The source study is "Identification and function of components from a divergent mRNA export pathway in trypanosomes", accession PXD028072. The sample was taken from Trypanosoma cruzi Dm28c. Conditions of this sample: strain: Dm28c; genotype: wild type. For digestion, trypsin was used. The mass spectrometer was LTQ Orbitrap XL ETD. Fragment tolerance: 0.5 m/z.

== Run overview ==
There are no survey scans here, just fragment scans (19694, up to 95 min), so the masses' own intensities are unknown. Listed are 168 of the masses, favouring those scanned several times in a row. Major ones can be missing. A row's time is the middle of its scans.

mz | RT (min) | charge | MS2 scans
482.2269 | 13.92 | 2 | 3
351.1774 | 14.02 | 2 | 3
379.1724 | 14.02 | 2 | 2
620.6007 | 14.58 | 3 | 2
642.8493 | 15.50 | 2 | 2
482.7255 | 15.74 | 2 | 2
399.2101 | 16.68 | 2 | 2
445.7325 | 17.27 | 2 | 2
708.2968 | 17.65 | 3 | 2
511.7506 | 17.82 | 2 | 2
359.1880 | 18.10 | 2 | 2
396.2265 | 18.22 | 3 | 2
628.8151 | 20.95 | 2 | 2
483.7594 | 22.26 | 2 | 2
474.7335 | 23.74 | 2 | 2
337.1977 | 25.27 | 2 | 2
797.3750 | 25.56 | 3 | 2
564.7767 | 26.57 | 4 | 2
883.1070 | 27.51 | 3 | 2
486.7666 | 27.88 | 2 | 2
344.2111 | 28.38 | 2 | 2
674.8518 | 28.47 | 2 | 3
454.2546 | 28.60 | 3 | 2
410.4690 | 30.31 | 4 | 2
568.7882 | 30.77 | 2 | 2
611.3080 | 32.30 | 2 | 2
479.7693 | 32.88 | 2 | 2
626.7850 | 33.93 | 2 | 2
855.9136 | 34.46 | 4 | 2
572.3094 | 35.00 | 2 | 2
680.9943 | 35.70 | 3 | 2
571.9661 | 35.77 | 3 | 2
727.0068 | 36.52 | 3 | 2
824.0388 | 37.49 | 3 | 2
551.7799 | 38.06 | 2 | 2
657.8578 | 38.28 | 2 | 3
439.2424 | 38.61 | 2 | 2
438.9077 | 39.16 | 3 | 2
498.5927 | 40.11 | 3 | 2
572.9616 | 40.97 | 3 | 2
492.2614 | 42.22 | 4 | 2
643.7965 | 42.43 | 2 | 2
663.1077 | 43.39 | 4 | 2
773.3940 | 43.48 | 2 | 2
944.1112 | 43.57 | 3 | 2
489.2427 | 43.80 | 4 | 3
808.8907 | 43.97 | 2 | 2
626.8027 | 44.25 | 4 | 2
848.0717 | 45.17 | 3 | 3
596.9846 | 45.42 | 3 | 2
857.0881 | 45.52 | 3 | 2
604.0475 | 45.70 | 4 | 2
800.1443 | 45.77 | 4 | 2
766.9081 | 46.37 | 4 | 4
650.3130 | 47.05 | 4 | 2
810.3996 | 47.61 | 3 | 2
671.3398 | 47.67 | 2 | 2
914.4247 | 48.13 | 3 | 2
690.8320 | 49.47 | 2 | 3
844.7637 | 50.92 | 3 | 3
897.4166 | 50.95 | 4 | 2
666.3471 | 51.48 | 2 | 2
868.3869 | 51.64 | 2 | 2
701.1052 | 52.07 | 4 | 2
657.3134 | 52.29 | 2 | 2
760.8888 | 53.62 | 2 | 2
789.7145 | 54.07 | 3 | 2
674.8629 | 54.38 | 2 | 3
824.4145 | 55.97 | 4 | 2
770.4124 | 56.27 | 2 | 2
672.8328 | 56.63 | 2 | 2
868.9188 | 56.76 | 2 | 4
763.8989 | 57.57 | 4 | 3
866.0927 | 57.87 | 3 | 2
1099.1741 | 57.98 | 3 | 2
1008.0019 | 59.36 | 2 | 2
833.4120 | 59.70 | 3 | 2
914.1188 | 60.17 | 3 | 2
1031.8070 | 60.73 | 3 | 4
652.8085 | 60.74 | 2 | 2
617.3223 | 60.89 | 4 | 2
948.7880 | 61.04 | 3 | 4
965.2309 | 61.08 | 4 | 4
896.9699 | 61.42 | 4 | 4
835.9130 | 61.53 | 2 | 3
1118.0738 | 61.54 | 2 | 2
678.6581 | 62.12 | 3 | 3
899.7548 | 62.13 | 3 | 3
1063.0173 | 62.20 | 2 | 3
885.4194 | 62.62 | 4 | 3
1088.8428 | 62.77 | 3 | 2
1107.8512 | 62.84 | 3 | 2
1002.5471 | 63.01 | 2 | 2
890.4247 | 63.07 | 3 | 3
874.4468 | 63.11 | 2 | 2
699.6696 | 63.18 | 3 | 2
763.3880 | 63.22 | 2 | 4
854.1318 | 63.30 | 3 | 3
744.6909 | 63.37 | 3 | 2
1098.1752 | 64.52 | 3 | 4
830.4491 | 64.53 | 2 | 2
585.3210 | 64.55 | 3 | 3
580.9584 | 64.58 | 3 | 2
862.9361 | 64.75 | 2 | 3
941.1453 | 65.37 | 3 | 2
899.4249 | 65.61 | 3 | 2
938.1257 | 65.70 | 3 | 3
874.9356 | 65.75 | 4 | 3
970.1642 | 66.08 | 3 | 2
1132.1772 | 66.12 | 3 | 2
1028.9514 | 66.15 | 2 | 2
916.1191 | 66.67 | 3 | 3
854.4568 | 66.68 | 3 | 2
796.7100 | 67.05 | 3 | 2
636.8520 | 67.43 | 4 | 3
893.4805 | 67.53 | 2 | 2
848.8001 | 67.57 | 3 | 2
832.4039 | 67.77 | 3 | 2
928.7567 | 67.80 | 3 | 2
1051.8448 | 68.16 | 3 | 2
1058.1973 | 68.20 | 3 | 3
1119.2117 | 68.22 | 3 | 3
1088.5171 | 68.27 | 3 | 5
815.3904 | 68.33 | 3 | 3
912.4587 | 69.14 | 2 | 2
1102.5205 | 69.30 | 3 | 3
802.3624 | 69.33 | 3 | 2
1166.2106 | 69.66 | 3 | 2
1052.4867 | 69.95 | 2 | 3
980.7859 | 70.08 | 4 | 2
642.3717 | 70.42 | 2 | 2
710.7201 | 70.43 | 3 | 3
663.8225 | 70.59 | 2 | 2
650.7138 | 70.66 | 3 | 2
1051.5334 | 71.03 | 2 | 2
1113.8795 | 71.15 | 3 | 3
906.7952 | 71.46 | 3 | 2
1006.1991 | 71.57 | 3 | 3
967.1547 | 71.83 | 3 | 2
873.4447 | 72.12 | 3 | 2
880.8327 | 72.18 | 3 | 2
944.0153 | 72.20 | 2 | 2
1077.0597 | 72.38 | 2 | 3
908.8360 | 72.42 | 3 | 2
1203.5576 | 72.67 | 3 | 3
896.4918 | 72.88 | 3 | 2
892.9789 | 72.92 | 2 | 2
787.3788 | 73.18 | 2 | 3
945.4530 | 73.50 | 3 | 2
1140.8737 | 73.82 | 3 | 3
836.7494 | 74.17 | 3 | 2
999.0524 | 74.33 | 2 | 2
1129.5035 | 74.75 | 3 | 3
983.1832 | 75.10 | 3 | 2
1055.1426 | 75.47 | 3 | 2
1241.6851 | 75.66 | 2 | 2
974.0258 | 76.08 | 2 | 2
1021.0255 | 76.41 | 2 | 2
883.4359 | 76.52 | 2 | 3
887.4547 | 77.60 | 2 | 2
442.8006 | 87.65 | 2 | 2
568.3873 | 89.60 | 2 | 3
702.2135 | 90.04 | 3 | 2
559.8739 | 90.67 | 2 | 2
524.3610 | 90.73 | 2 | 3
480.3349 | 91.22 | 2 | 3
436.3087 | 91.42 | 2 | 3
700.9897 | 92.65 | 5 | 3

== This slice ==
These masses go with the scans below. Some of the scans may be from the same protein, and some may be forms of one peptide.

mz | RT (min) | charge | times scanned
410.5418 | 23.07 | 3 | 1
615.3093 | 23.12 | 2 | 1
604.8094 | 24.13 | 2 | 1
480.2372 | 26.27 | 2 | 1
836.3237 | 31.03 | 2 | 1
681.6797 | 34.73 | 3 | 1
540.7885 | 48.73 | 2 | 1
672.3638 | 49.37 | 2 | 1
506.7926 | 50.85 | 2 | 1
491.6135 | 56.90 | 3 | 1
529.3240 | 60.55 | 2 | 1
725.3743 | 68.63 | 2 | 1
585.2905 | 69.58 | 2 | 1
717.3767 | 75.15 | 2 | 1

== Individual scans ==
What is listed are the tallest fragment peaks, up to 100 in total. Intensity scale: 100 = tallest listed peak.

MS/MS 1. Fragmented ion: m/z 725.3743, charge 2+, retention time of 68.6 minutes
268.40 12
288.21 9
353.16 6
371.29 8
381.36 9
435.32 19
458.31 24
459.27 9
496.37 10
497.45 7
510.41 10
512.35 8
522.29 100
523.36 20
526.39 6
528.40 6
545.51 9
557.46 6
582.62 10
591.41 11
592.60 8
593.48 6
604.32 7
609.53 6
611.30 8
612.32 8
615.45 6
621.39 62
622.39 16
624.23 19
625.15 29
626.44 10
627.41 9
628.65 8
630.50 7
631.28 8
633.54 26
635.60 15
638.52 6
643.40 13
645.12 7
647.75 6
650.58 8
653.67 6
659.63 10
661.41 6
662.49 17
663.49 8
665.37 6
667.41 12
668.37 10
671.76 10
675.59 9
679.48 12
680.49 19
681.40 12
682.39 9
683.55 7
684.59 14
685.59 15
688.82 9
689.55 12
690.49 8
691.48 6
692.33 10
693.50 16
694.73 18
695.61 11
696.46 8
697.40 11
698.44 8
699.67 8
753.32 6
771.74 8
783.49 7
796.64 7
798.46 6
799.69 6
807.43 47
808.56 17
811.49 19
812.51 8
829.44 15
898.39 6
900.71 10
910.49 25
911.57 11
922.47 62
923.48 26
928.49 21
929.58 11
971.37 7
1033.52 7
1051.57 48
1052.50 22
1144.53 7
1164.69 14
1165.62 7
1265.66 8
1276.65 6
Peak assignments: 288.21 = y_2 | 435.32 = y_3 | 522.29 = y_4 | 621.39 = y_5 | 807.43 = y_6 | 922.47 = y_7 | 1051.57 = y_8 | 526.39 = y_8²⁺ | 1164.69 = y_9 | 1265.66 = y_10 | 633.54 = y_10²⁺ | 528.40 = b_5 | 643.40 = b_6 | 829.44 = b_7 | 928.49 = b_8 | 604.32 = y_5-NH3 | 1033.52 = y_8-H2O | 381.36 = b_4-H2O | 510.41 = b_5-H2O | 811.49 = b_7-H2O | 910.49 = b_8-H2O | 1144.53 = b_10-H2O | 371.29 = a_4 | 615.45 = a_6 | 523.36 = y_4 M+1 | 622.39 = y_5 M+1 | 808.56 = y_6 M+1 | 812.51 = b_7-H2O M+1 | 911.57 = b_8-H2O M+1 | 923.48 = y_7 M+1 | 929.58 = b_8 M+1 | 1052.50 = y_8 M+1 | 1165.62 = y_9 M+1
Matches: {"LATLEDWVSM[Oxidation]LR": "very high"}
Protein: Putative Voltage-dependent calcium channel subunit (C4B63_47g71, A0A2V2V9A2)

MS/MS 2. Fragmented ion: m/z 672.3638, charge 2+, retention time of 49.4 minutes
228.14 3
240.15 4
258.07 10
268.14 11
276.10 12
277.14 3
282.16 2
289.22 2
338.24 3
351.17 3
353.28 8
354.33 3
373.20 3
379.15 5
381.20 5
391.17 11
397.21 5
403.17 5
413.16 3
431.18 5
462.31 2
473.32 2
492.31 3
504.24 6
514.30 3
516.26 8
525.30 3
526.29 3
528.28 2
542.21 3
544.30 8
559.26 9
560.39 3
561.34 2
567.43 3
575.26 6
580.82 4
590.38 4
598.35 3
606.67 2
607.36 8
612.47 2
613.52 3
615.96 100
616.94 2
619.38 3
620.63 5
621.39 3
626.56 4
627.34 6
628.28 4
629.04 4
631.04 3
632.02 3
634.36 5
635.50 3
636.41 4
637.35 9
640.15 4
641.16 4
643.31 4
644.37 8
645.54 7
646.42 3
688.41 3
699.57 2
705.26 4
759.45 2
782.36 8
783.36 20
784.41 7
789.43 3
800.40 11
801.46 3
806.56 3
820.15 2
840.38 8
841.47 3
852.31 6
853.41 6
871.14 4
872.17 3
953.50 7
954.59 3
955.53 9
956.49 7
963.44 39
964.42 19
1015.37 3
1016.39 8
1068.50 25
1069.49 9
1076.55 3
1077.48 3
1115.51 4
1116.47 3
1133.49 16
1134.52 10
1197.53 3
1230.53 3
Peak assignments: 276.10 = y_2 | 391.17 = y_3 | 504.24 = y_4 | 575.26 = y_5 | 800.40 = y_7 | 963.44 = y_8 | 1076.55 = y_9 | 1133.49 = y_10 | 1230.53 = y_11 | 615.96 = y_11²⁺ | 268.14 = b_3 | 381.20 = b_4 | 544.30 = b_5 | 840.38 = b_8 | 953.50 = b_9 | 1068.50 = b_10 | 1197.53 = b_11 | 258.07 = y_2-H2O | 782.36 = y_7-H2O | 783.36 = y_7-NH3 | 1115.51 = y_10-H2O | 240.15 = a_3 | 353.28 = a_4 | 516.26 = a_5 | 644.37 = a_6 | 784.41 = y_7-NH3 M+1 | 801.46 = y_7 M+1 | 841.47 = b_8 M+1 | 954.59 = b_9 M+1 | 964.42 = y_8 M+1 | 1069.49 = b_10 M+1 | 1134.52 = y_10 M+1
Matches: {"LPGLYQPAIDEK": "very high"}
Protein: Putative Voltage-dependent calcium channel subunit (C4B63_47g71, A0A2V2V9A2)

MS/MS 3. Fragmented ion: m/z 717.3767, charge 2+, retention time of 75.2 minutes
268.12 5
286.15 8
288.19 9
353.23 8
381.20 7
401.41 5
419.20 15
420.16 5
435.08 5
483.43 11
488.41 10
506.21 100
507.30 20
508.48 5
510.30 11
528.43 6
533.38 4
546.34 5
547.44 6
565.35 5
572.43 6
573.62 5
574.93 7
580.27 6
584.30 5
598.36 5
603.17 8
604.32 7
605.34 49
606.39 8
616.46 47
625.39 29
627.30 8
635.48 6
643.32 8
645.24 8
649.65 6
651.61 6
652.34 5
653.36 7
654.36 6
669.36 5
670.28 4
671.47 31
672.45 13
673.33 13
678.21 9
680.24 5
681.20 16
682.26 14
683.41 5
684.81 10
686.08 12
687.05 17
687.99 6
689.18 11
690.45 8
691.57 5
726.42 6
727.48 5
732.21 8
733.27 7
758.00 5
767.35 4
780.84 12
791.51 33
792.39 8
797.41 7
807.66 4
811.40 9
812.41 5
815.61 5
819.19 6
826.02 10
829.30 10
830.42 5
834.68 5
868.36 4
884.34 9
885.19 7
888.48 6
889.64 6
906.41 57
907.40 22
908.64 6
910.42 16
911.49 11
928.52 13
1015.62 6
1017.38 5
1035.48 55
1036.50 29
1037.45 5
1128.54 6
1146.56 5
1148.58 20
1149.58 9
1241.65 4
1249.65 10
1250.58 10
Relative to scan 1, the neutral mass is about 16.00 Da lighter. Recurring here: that scan's b_5, b_6, b_7, b_8 and y_2. Shifted by that mass: that scan's y_3 to 419.20, y_4 to 506.21, y_5 to 605.34, y_6 to 791.51, y_7 to 906.41.
Peak assignments: 288.19 = y_2 | 419.20 = y_3 | 506.21 = y_4 | 605.34 = y_5 | 791.51 = y_6 | 906.41 = y_7 | 1035.48 = y_8 | 1148.58 = y_9 | 1249.65 = y_10 | 286.15 = b_3 | 528.43 = b_5 | 643.32 = b_6 | 829.30 = b_7 | 928.52 = b_8 | 1015.62 = b_9 | 1146.56 = b_10 | 888.48 = y_7-H2O | 1017.38 = y_8-H2O | 616.46 = y_10-H2O²⁺ | 268.12 = b_3-H2O | 381.20 = b_4-H2O | 510.30 = b_5-H2O | 811.40 = b_7-H2O | 910.42 = b_8-H2O | 1128.54 = b_10-H2O | 1241.65 = b_11-H2O | 625.39 = y_10²⁺ or b_6-H2O | 420.16 = y_3 M+1 | 507.30 = y_4 M+1 | 606.39 = y_5 M+1 | 792.39 = y_6 M+1 | 812.41 = b_7-H2O M+1 | 830.42 = b_7 M+1 | 907.40 = y_7 M+1 | 911.49 = b_8-H2O M+1 | 1036.50 = y_8 M+1 | 1149.58 = y_9 M+1 | 1250.58 = y_10 M+1
Matches: {"LATLEDWVSMLR": "very high"}
Protein: Putative Voltage-dependent calcium channel subunit (C4B63_47g71, A0A2V2V9A2)

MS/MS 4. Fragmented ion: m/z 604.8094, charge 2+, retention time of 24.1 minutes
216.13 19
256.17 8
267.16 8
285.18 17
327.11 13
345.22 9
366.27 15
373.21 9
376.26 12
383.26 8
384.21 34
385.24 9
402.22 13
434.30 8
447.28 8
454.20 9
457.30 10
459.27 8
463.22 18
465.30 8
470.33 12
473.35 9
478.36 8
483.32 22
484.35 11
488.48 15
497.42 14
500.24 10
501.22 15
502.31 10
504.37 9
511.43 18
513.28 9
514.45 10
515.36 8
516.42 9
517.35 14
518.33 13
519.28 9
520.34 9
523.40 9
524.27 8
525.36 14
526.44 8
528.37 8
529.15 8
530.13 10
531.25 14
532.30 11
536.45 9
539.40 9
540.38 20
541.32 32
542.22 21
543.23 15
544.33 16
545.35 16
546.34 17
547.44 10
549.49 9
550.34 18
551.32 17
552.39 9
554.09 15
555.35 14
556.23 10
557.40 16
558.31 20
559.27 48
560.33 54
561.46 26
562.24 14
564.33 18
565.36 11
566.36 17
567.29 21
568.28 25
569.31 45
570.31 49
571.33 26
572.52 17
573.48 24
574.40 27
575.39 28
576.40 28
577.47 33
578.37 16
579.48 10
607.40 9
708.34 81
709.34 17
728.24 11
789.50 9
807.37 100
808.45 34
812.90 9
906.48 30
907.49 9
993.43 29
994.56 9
Peak assignments: 376.26 = y_4 | 463.22 = y_5 | 550.34 = y_6 | 607.40 = y_7 | 708.34 = y_8 | 807.37 = y_9 | 906.48 = y_10 | 993.43 = y_11 | 216.13 = b_2 | 402.22 = b_4 | 501.22 = b_5 | 285.18 = b_3-H2O | 384.21 = b_4-H2O | 483.32 = b_5-H2O | 709.34 = y_8 M+1 | 808.45 = y_9 M+1 | 907.49 = y_10 M+1 | 994.56 = y_11 M+1
Matches: {"NTSVVTGSSGTAK": "very high"}
Protein: Putative Voltage-dependent calcium channel subunit (C4B63_47g71, A0A2V2V9A2)

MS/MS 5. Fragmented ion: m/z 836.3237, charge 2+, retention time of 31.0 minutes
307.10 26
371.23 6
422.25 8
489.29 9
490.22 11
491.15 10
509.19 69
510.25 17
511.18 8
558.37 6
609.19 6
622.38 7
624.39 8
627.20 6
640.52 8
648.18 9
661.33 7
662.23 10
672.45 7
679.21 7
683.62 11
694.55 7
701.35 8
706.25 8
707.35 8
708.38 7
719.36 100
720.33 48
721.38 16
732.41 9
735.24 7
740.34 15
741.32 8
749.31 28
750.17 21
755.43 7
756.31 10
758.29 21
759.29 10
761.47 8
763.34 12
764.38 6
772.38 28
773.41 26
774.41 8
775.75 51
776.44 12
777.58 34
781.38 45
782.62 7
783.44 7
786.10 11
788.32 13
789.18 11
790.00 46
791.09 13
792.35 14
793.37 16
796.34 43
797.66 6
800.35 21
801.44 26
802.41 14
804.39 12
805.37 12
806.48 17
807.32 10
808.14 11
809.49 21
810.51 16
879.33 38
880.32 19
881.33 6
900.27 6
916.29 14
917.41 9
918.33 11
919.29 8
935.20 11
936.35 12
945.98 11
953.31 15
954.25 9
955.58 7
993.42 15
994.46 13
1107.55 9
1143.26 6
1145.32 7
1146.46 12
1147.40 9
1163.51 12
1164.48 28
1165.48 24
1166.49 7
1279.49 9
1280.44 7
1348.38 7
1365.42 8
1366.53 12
Peak assignments: 307.10 = y_2 | 422.25 = y_3 | 509.19 = y_4 | 622.38 = y_5 | 719.36 = y_6 | 879.33 = y_7 | 993.42 = y_8 | 1107.55 = y_9 | 1164.48 = y_10 | 1279.49 = y_11 | 1366.53 = y_12 | 749.31 = y_13²⁺ | 679.21 = b_7 | 793.37 = b_8 | 953.31 = b_9 | 1163.51 = b_11 | 1365.42 = b_13 | 701.35 = y_6-H2O | 490.22 = b_5-H2O | 661.33 = b_7-H2O | 662.23 = b_7-NH3 | 935.20 = b_9-H2O | 936.35 = b_9-NH3 | 1146.46 = y_10-H2O or b_11-NH3 | 510.25 = y_4 M+1 | 720.33 = y_6 M+1 | 880.32 = y_7 M+1 | 954.25 = b_9 M+1 | 1165.48 = y_10 M+1 | 1280.44 = y_11 M+1
Matches: {"SSMSDGNNC[Carbamidomethyl]PISDC[Carbamidomethyl]K": "very high"}
Protein: Putative Voltage-dependent calcium channel subunit (C4B63_47g71, A0A2V2V9A2)

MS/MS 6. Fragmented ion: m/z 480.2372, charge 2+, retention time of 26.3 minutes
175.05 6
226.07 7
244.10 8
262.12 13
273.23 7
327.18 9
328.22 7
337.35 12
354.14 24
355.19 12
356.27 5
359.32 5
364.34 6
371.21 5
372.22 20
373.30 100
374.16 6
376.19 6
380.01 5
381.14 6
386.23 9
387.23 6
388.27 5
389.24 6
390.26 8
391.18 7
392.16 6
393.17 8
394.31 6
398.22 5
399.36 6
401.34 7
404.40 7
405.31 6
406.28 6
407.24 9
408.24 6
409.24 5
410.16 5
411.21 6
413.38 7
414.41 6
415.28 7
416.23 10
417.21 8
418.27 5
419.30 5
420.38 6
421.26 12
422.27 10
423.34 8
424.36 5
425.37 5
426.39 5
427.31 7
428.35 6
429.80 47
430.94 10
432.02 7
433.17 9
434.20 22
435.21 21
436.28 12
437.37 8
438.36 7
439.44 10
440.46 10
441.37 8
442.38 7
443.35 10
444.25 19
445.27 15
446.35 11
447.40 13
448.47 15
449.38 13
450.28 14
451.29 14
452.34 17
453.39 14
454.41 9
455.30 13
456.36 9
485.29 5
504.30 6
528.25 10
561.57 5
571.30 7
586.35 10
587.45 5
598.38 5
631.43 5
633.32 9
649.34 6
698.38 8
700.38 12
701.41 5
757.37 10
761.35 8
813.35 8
Peak assignments: 262.12 = y_2 | 504.30 = y_4 | 633.32 = y_5 | 761.35 = y_6 | 429.80 = y_7²⁺ | 327.18 = b_3 | 698.38 = b_6 | 813.35 = b_7 | 373.30 = y_3-H2O
Matches: {"TPQELEDK": "very high"}
Protein: Putative Voltage-dependent calcium channel subunit (C4B63_47g71, A0A2V2V9A2)

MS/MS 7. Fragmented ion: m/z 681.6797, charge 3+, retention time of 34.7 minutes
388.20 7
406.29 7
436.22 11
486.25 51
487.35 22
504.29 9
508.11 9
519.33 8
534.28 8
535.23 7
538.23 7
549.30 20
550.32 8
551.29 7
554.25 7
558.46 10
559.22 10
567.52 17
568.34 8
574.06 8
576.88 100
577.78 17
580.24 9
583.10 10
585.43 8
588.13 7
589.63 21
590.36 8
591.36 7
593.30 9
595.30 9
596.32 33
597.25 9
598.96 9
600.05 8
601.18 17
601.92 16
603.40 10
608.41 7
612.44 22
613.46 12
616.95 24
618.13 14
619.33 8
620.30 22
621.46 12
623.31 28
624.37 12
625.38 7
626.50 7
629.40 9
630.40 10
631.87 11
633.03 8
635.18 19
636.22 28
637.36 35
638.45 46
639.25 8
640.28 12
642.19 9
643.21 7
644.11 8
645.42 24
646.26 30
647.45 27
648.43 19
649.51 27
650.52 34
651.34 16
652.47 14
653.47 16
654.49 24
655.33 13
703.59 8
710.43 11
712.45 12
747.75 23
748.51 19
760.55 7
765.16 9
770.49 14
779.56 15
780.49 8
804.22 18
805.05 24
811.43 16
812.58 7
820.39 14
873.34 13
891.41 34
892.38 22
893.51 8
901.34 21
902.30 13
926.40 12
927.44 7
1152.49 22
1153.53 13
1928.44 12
Peak assignments: 486.25 = y_4 | 623.31 = y_5 | 710.43 = y_6 | 811.43 = y_7 | 406.29 = y_7²⁺ | 926.40 = y_8 | 1152.49 = y_10 | 576.88 = y_10²⁺ | 612.44 = y_11²⁺ | 712.45 = y_13²⁺ | 747.75 = y_14²⁺ | 804.22 = y_15²⁺ | 901.34 = y_17²⁺ | 644.11 = y_18³⁺ | 436.22 = b_4 | 549.30 = b_5 | 620.30 = b_6 | 820.39 = b_8 | 891.41 = b_9 | 616.95 = b_12²⁺ | 779.56 = b_15²⁺ | 519.33 = y_9-H2O²⁺ | 770.49 = b_15-H2O²⁺ | 603.40 = y_11-H2O²⁺ or b_6-NH3 | 873.34 = y_16²⁺ or b_9-H2O | 487.35 = y_4 M+1 | 550.32 = b_5 M+1 | 621.46 = b_6 M+1 | 624.37 = y_5 M+1 | 812.58 = y_7 M+1 | 892.38 = b_9 M+1 | 927.44 = y_8 M+1 | 1153.53 = y_10 M+1
Matches: {"LQGHLAEAAPEDTSHPTLR": "very high"}
Protein: Putative Voltage-dependent calcium channel subunit (C4B63_47g71, A0A2V2V9A2)

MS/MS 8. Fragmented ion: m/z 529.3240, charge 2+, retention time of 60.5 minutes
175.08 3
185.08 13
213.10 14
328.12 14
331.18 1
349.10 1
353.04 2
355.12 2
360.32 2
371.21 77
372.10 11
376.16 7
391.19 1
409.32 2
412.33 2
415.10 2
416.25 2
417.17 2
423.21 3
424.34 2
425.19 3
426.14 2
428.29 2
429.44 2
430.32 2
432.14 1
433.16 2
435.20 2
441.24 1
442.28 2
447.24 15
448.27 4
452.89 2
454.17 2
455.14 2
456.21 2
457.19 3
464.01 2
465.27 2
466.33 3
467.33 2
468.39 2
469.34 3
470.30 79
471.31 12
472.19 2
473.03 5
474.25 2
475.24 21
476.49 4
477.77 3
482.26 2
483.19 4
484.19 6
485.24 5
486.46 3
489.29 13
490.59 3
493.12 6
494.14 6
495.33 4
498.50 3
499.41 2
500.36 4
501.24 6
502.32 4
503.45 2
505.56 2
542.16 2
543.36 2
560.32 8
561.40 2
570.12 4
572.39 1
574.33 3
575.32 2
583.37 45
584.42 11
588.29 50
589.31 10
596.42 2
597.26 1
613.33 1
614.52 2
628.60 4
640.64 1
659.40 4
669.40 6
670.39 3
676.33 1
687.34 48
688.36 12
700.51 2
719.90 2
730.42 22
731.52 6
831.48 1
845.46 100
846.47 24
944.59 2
Peak assignments: 175.08 = y_1 | 371.21 = y_3 | 470.30 = y_4 | 583.37 = y_5 | 730.42 = y_6 | 845.46 = y_7 | 944.59 = y_8 | 213.10 = b_2 | 328.12 = b_3 | 475.24 = b_4 | 588.29 = b_5 | 687.34 = b_6 | 457.19 = b_4-H2O | 669.40 = b_6-H2O | 185.08 = a_2 | 447.24 = a_4 | 560.32 = a_5 | 659.40 = a_6 | 372.10 = y_3 M+1 | 471.31 = y_4 M+1 | 584.42 = y_5 M+1 | 589.31 = b_5 M+1 | 670.39 = b_6-H2O M+1 | 688.36 = b_6 M+1 | 731.52 = y_6 M+1 | 846.47 = y_7 M+1
Matches: {"LVDFLVPVR": "very high"}
Protein: Putative Voltage-dependent calcium channel subunit (C4B63_47g71, A0A2V2V9A2)

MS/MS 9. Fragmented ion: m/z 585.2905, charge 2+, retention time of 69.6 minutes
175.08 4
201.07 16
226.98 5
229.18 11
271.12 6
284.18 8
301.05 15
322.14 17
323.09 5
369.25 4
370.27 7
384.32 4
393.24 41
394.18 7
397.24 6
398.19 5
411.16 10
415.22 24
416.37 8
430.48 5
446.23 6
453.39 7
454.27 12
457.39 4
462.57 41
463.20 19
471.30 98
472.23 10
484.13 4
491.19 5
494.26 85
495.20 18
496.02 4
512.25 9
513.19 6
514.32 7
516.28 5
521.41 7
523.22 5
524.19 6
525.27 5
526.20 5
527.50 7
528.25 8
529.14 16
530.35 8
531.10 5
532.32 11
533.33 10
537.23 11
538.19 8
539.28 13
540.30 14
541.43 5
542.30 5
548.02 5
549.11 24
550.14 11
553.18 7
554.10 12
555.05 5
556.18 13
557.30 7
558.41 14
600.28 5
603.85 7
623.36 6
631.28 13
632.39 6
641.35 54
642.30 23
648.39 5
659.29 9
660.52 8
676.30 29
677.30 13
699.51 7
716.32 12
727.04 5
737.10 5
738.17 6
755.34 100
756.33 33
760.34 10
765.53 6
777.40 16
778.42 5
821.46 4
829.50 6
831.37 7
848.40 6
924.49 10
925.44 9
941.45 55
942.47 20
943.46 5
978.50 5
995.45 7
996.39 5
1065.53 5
Peak assignments: 175.08 = y_1 | 322.14 = y_2 | 393.24 = y_3 | 494.26 = y_4 | 641.35 = y_5 | 755.34 = y_6 | 941.45 = y_7 | 471.30 = y_7²⁺ | 229.18 = b_2 | 415.22 = b_3 | 529.14 = b_4 | 676.30 = b_5 | 777.40 = b_6 | 848.40 = b_7 | 995.45 = b_8 | 623.36 = y_5-H2O | 397.24 = b_3-H2O | 512.25 = b_4-NH3 | 659.29 = b_5-NH3 | 760.34 = b_6-NH3 | 831.37 = b_7-NH3 | 978.50 = b_8-NH3 | 201.07 = a_2 | 394.18 = y_3 M+1 | 416.37 = b_3 M+1 | 495.20 = y_4 M+1 | 642.30 = y_5 M+1 | 677.30 = b_5 M+1 | 756.33 = y_6 M+1 | 778.42 = b_6 M+1 | 942.47 = y_7 M+1 | 996.39 = b_8 M+1
Matches: {"DLWNFTAFR": "very high"}
Protein: Putative Voltage-dependent calcium channel subunit (C4B63_47g71, A0A2V2V9A2)

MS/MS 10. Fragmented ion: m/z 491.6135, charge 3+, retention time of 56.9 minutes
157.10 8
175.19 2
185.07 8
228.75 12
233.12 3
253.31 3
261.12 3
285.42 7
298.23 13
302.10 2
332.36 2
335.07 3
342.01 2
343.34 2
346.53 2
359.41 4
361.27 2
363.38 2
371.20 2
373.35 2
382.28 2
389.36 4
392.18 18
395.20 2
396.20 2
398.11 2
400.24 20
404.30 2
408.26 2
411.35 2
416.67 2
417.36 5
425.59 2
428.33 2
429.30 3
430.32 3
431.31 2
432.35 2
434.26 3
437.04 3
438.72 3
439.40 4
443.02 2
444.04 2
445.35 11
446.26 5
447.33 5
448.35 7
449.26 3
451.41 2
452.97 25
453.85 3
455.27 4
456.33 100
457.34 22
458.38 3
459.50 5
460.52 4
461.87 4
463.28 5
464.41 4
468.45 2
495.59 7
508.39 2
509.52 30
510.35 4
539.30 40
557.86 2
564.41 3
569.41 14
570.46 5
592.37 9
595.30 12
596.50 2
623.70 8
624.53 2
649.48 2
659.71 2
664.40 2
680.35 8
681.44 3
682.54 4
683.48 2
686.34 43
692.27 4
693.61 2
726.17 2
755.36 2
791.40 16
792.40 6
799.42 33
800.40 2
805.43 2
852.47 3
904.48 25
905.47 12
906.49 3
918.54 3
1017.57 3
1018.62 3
Peak assignments: 359.41 = y_3 | 456.33 = y_4 | 228.75 = y_4²⁺ | 569.41 = y_5 | 682.54 = y_6 | 400.24 = b_3 | 692.27 = b_5 | 791.40 = b_6 | 396.20 = b_6²⁺ | 904.48 = b_7 | 452.97 = b_7²⁺ | 1017.57 = b_8 | 509.52 = b_8²⁺ | 157.10 = y_1-H2O | 457.34 = y_4 M+1 | 570.46 = y_5 M+1 | 683.48 = y_6 M+1 | 792.40 = b_6 M+1 | 905.47 = b_7 M+1
Matches: {"VHYYEVLLPLAR": "very high"}
Protein: Putative Voltage-dependent calcium channel subunit (C4B63_47g71, A0A2V2V9A2)

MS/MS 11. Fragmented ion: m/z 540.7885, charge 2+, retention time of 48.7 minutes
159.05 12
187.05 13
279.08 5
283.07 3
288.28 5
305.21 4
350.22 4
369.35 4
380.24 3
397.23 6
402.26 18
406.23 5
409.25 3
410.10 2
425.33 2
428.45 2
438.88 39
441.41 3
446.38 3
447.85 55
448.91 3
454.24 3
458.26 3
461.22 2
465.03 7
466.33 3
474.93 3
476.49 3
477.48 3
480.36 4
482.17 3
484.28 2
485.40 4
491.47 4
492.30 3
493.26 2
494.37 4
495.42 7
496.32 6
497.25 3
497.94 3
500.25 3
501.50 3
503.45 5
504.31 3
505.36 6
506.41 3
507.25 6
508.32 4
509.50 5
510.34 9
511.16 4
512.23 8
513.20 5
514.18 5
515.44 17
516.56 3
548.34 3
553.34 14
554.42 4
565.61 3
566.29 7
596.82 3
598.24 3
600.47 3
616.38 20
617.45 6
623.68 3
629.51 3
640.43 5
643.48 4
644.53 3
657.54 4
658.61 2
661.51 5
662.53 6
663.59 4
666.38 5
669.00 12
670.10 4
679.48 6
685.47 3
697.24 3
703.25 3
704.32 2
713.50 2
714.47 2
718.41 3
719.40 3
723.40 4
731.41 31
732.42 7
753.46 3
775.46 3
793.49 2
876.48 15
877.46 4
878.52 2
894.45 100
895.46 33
Peak assignments: 288.28 = y_2 | 402.26 = y_3 | 515.44 = y_4 | 616.38 = y_5 | 731.41 = y_6 | 894.45 = y_7 | 447.85 = y_7²⁺ | 187.05 = b_2 | 350.22 = b_3 | 566.29 = b_5 | 876.48 = y_7-H2O | 438.88 = y_7-H2O²⁺ | 159.05 = a_2 | 516.56 = y_4 M+1 | 617.45 = y_5 M+1 | 732.42 = y_6 M+1 | 895.46 = y_7 M+1
Matches: {"SVYDTLNLR": "very high"}
Protein: Putative Voltage-dependent calcium channel subunit (C4B63_47g71, A0A2V2V9A2)

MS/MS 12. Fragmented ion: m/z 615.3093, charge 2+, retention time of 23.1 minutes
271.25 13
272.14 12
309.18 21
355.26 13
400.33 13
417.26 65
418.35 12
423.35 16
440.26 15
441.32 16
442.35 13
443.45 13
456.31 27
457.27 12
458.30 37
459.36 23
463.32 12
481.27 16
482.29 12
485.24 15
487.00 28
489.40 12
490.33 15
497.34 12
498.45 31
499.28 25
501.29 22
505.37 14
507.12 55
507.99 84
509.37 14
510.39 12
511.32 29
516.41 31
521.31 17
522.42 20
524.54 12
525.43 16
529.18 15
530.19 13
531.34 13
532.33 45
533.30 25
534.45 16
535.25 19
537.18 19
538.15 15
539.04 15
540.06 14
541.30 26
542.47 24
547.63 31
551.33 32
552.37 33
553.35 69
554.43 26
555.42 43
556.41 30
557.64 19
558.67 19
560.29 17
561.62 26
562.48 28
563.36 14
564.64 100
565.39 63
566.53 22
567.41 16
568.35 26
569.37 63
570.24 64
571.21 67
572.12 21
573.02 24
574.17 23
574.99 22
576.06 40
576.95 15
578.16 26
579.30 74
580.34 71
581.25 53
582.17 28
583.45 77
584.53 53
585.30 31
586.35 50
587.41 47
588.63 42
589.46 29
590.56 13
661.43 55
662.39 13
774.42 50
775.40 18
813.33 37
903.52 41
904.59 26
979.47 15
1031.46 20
Against scan 6, the neutral mass is about 270.14 Da heavier. The peaks in common include that scan's b_7. Shifted by that mass: scan 6's y_2 to 532.33 (y_4 here), y_4 to 774.42 (y_6 here), y_5 to 903.52 (y_7 here), y_6 to 1031.46 (y_8 here).
Peak assignments: 417.26 = y_3 | 532.33 = y_4 | 661.43 = y_5 | 774.42 = y_6 | 903.52 = y_7 | 1031.46 = y_8 | 516.41 = y_8²⁺ | 456.31 = b_4 | 569.37 = b_5 | 813.33 = b_7 | 309.18 = b_3-H2O | 551.33 = b_5-H2O | 418.35 = y_3 M+1 | 662.39 = y_5 M+1 | 775.40 = y_6 M+1 | 904.59 = y_7 M+1
Matches: {"TPQELEDKNR": "very high"}
Protein: Putative Voltage-dependent calcium channel subunit (C4B63_47g71, A0A2V2V9A2)

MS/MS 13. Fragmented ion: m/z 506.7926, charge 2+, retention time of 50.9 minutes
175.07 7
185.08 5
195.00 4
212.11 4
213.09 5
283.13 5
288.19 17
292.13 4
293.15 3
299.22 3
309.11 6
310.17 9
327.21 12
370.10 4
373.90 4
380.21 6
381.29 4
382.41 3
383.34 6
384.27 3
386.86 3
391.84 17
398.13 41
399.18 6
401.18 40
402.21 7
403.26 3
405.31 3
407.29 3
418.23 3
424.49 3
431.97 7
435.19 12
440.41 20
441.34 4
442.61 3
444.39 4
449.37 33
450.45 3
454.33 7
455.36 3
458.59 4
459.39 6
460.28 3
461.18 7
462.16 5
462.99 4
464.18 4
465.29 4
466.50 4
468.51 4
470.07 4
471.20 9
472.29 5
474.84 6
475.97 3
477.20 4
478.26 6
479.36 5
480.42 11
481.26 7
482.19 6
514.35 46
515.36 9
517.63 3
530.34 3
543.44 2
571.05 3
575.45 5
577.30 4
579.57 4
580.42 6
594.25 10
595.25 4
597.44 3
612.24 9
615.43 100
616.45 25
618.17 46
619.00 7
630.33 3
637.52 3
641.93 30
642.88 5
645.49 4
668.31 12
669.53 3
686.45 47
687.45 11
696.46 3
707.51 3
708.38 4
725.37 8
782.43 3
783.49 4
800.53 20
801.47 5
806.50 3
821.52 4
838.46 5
Peak assignments: 175.07 = y_1 | 288.19 = y_2 | 401.18 = y_3 | 514.35 = y_4 | 615.43 = y_5 | 686.45 = y_6 | 800.53 = y_7 | 449.37 = y_8²⁺ | 213.09 = b_2 | 327.21 = b_3 | 398.13 = b_4 | 612.24 = b_6 | 725.37 = b_7 | 838.46 = b_8 | 597.44 = y_5-H2O | 782.43 = y_7-H2O | 783.49 = y_7-NH3 | 391.84 = y_7-H2O²⁺ | 440.41 = y_8-H2O²⁺ | 309.11 = b_3-H2O | 310.17 = b_3-NH3 | 594.25 = b_6-H2O | 708.38 = b_7-NH3 | 185.08 = a_2 | 471.20 = a_5 | 399.18 = b_4 M+1 | 402.21 = y_3 M+1 | 515.36 = y_4 M+1 | 616.45 = y_5 M+1 | 687.45 = y_6 M+1 | 801.47 = y_7 M+1
Matches: {"DPNATLLLR": "very high"}
Protein: Putative Voltage-dependent calcium channel subunit (C4B63_47g71, A0A2V2V9A2)

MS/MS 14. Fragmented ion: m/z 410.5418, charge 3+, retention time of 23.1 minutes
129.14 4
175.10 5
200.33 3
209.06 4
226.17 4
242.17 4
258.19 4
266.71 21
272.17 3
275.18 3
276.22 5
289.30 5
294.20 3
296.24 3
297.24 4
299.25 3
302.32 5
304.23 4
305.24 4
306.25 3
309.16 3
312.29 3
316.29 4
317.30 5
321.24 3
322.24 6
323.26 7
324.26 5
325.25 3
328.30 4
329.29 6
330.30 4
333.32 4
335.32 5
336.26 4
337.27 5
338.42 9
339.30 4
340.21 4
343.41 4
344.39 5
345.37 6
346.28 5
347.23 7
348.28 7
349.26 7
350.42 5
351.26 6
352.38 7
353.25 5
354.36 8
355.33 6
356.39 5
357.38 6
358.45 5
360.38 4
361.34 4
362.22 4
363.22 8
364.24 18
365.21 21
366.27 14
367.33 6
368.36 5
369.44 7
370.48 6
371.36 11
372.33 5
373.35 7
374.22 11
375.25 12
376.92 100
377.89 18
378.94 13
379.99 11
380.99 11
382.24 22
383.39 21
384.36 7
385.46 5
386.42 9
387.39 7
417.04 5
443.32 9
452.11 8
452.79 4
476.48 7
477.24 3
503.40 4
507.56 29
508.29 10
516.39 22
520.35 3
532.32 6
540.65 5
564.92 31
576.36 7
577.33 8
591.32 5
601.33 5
Peak assignments: 175.10 = y_1 | 532.32 = y_4 | 266.71 = y_4²⁺ | 516.39 = y_8²⁺ | 564.92 = y_9²⁺ | 376.92 = y_9³⁺
Matches: {"TPQELEDKNR": "very high"}
Protein: Putative Voltage-dependent calcium channel subunit (C4B63_47g71, A0A2V2V9A2)

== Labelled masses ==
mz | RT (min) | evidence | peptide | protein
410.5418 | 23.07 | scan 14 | TPQELEDKNR | Putative Voltage-dependent calcium channel subunit (A0A2V2V9A2)
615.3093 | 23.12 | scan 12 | TPQELEDKNR | Putative Voltage-dependent calcium channel subunit (A0A2V2V9A2)
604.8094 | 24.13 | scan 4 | NTSVVTGSSGTAK | Putative Voltage-dependent calcium channel subunit (A0A2V2V9A2)
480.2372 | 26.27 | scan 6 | TPQELEDK | Putative Voltage-dependent calcium channel subunit (A0A2V2V9A2)
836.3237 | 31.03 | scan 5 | SSMSDGNNC[Carbamidomethyl]PISDC[Carbamidomethyl]K | Putative Voltage-dependent calcium channel subunit (A0A2V2V9A2)
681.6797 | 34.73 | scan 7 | LQGHLAEAAPEDTSHPTLR | Putative Voltage-dependent calcium channel subunit (A0A2V2V9A2)
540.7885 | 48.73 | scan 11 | SVYDTLNLR | Putative Voltage-dependent calcium channel subunit (A0A2V2V9A2)
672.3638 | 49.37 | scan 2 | LPGLYQPAIDEK | Putative Voltage-dependent calcium channel subunit (A0A2V2V9A2)
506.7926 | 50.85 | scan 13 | DPNATLLLR | Putative Voltage-dependent calcium channel subunit (A0A2V2V9A2)
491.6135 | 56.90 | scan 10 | VHYYEVLLPLAR | Putative Voltage-dependent calcium channel subunit (A0A2V2V9A2)
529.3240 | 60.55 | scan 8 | LVDFLVPVR | Putative Voltage-dependent calcium channel subunit (A0A2V2V9A2)
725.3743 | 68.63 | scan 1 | LATLEDWVSM[Oxidation]LR | Putative Voltage-dependent calcium channel subunit (A0A2V2V9A2)
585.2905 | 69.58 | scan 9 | DLWNFTAFR | Putative Voltage-dependent calcium channel subunit (A0A2V2V9A2)
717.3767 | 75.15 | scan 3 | LATLEDWVSMLR | Putative Voltage-dependent calcium channel subunit (A0A2V2V9A2)

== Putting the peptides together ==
- Scans 1, 2, 3, 4, 5, 6, 7, 8, 9, 10, 11, 12, 13 and 14: 12 peptides of Putative Voltage-dependent calcium channel subunit (C4B63_47g71, A0A2V2V9A2). These scans cover residues 288-296, 303-312, 443-451, 667-685, 709-721, 2209-2217, 2287-2313, 2372-2380, 2422-2433 and 2594-2605 of its 2722 residues.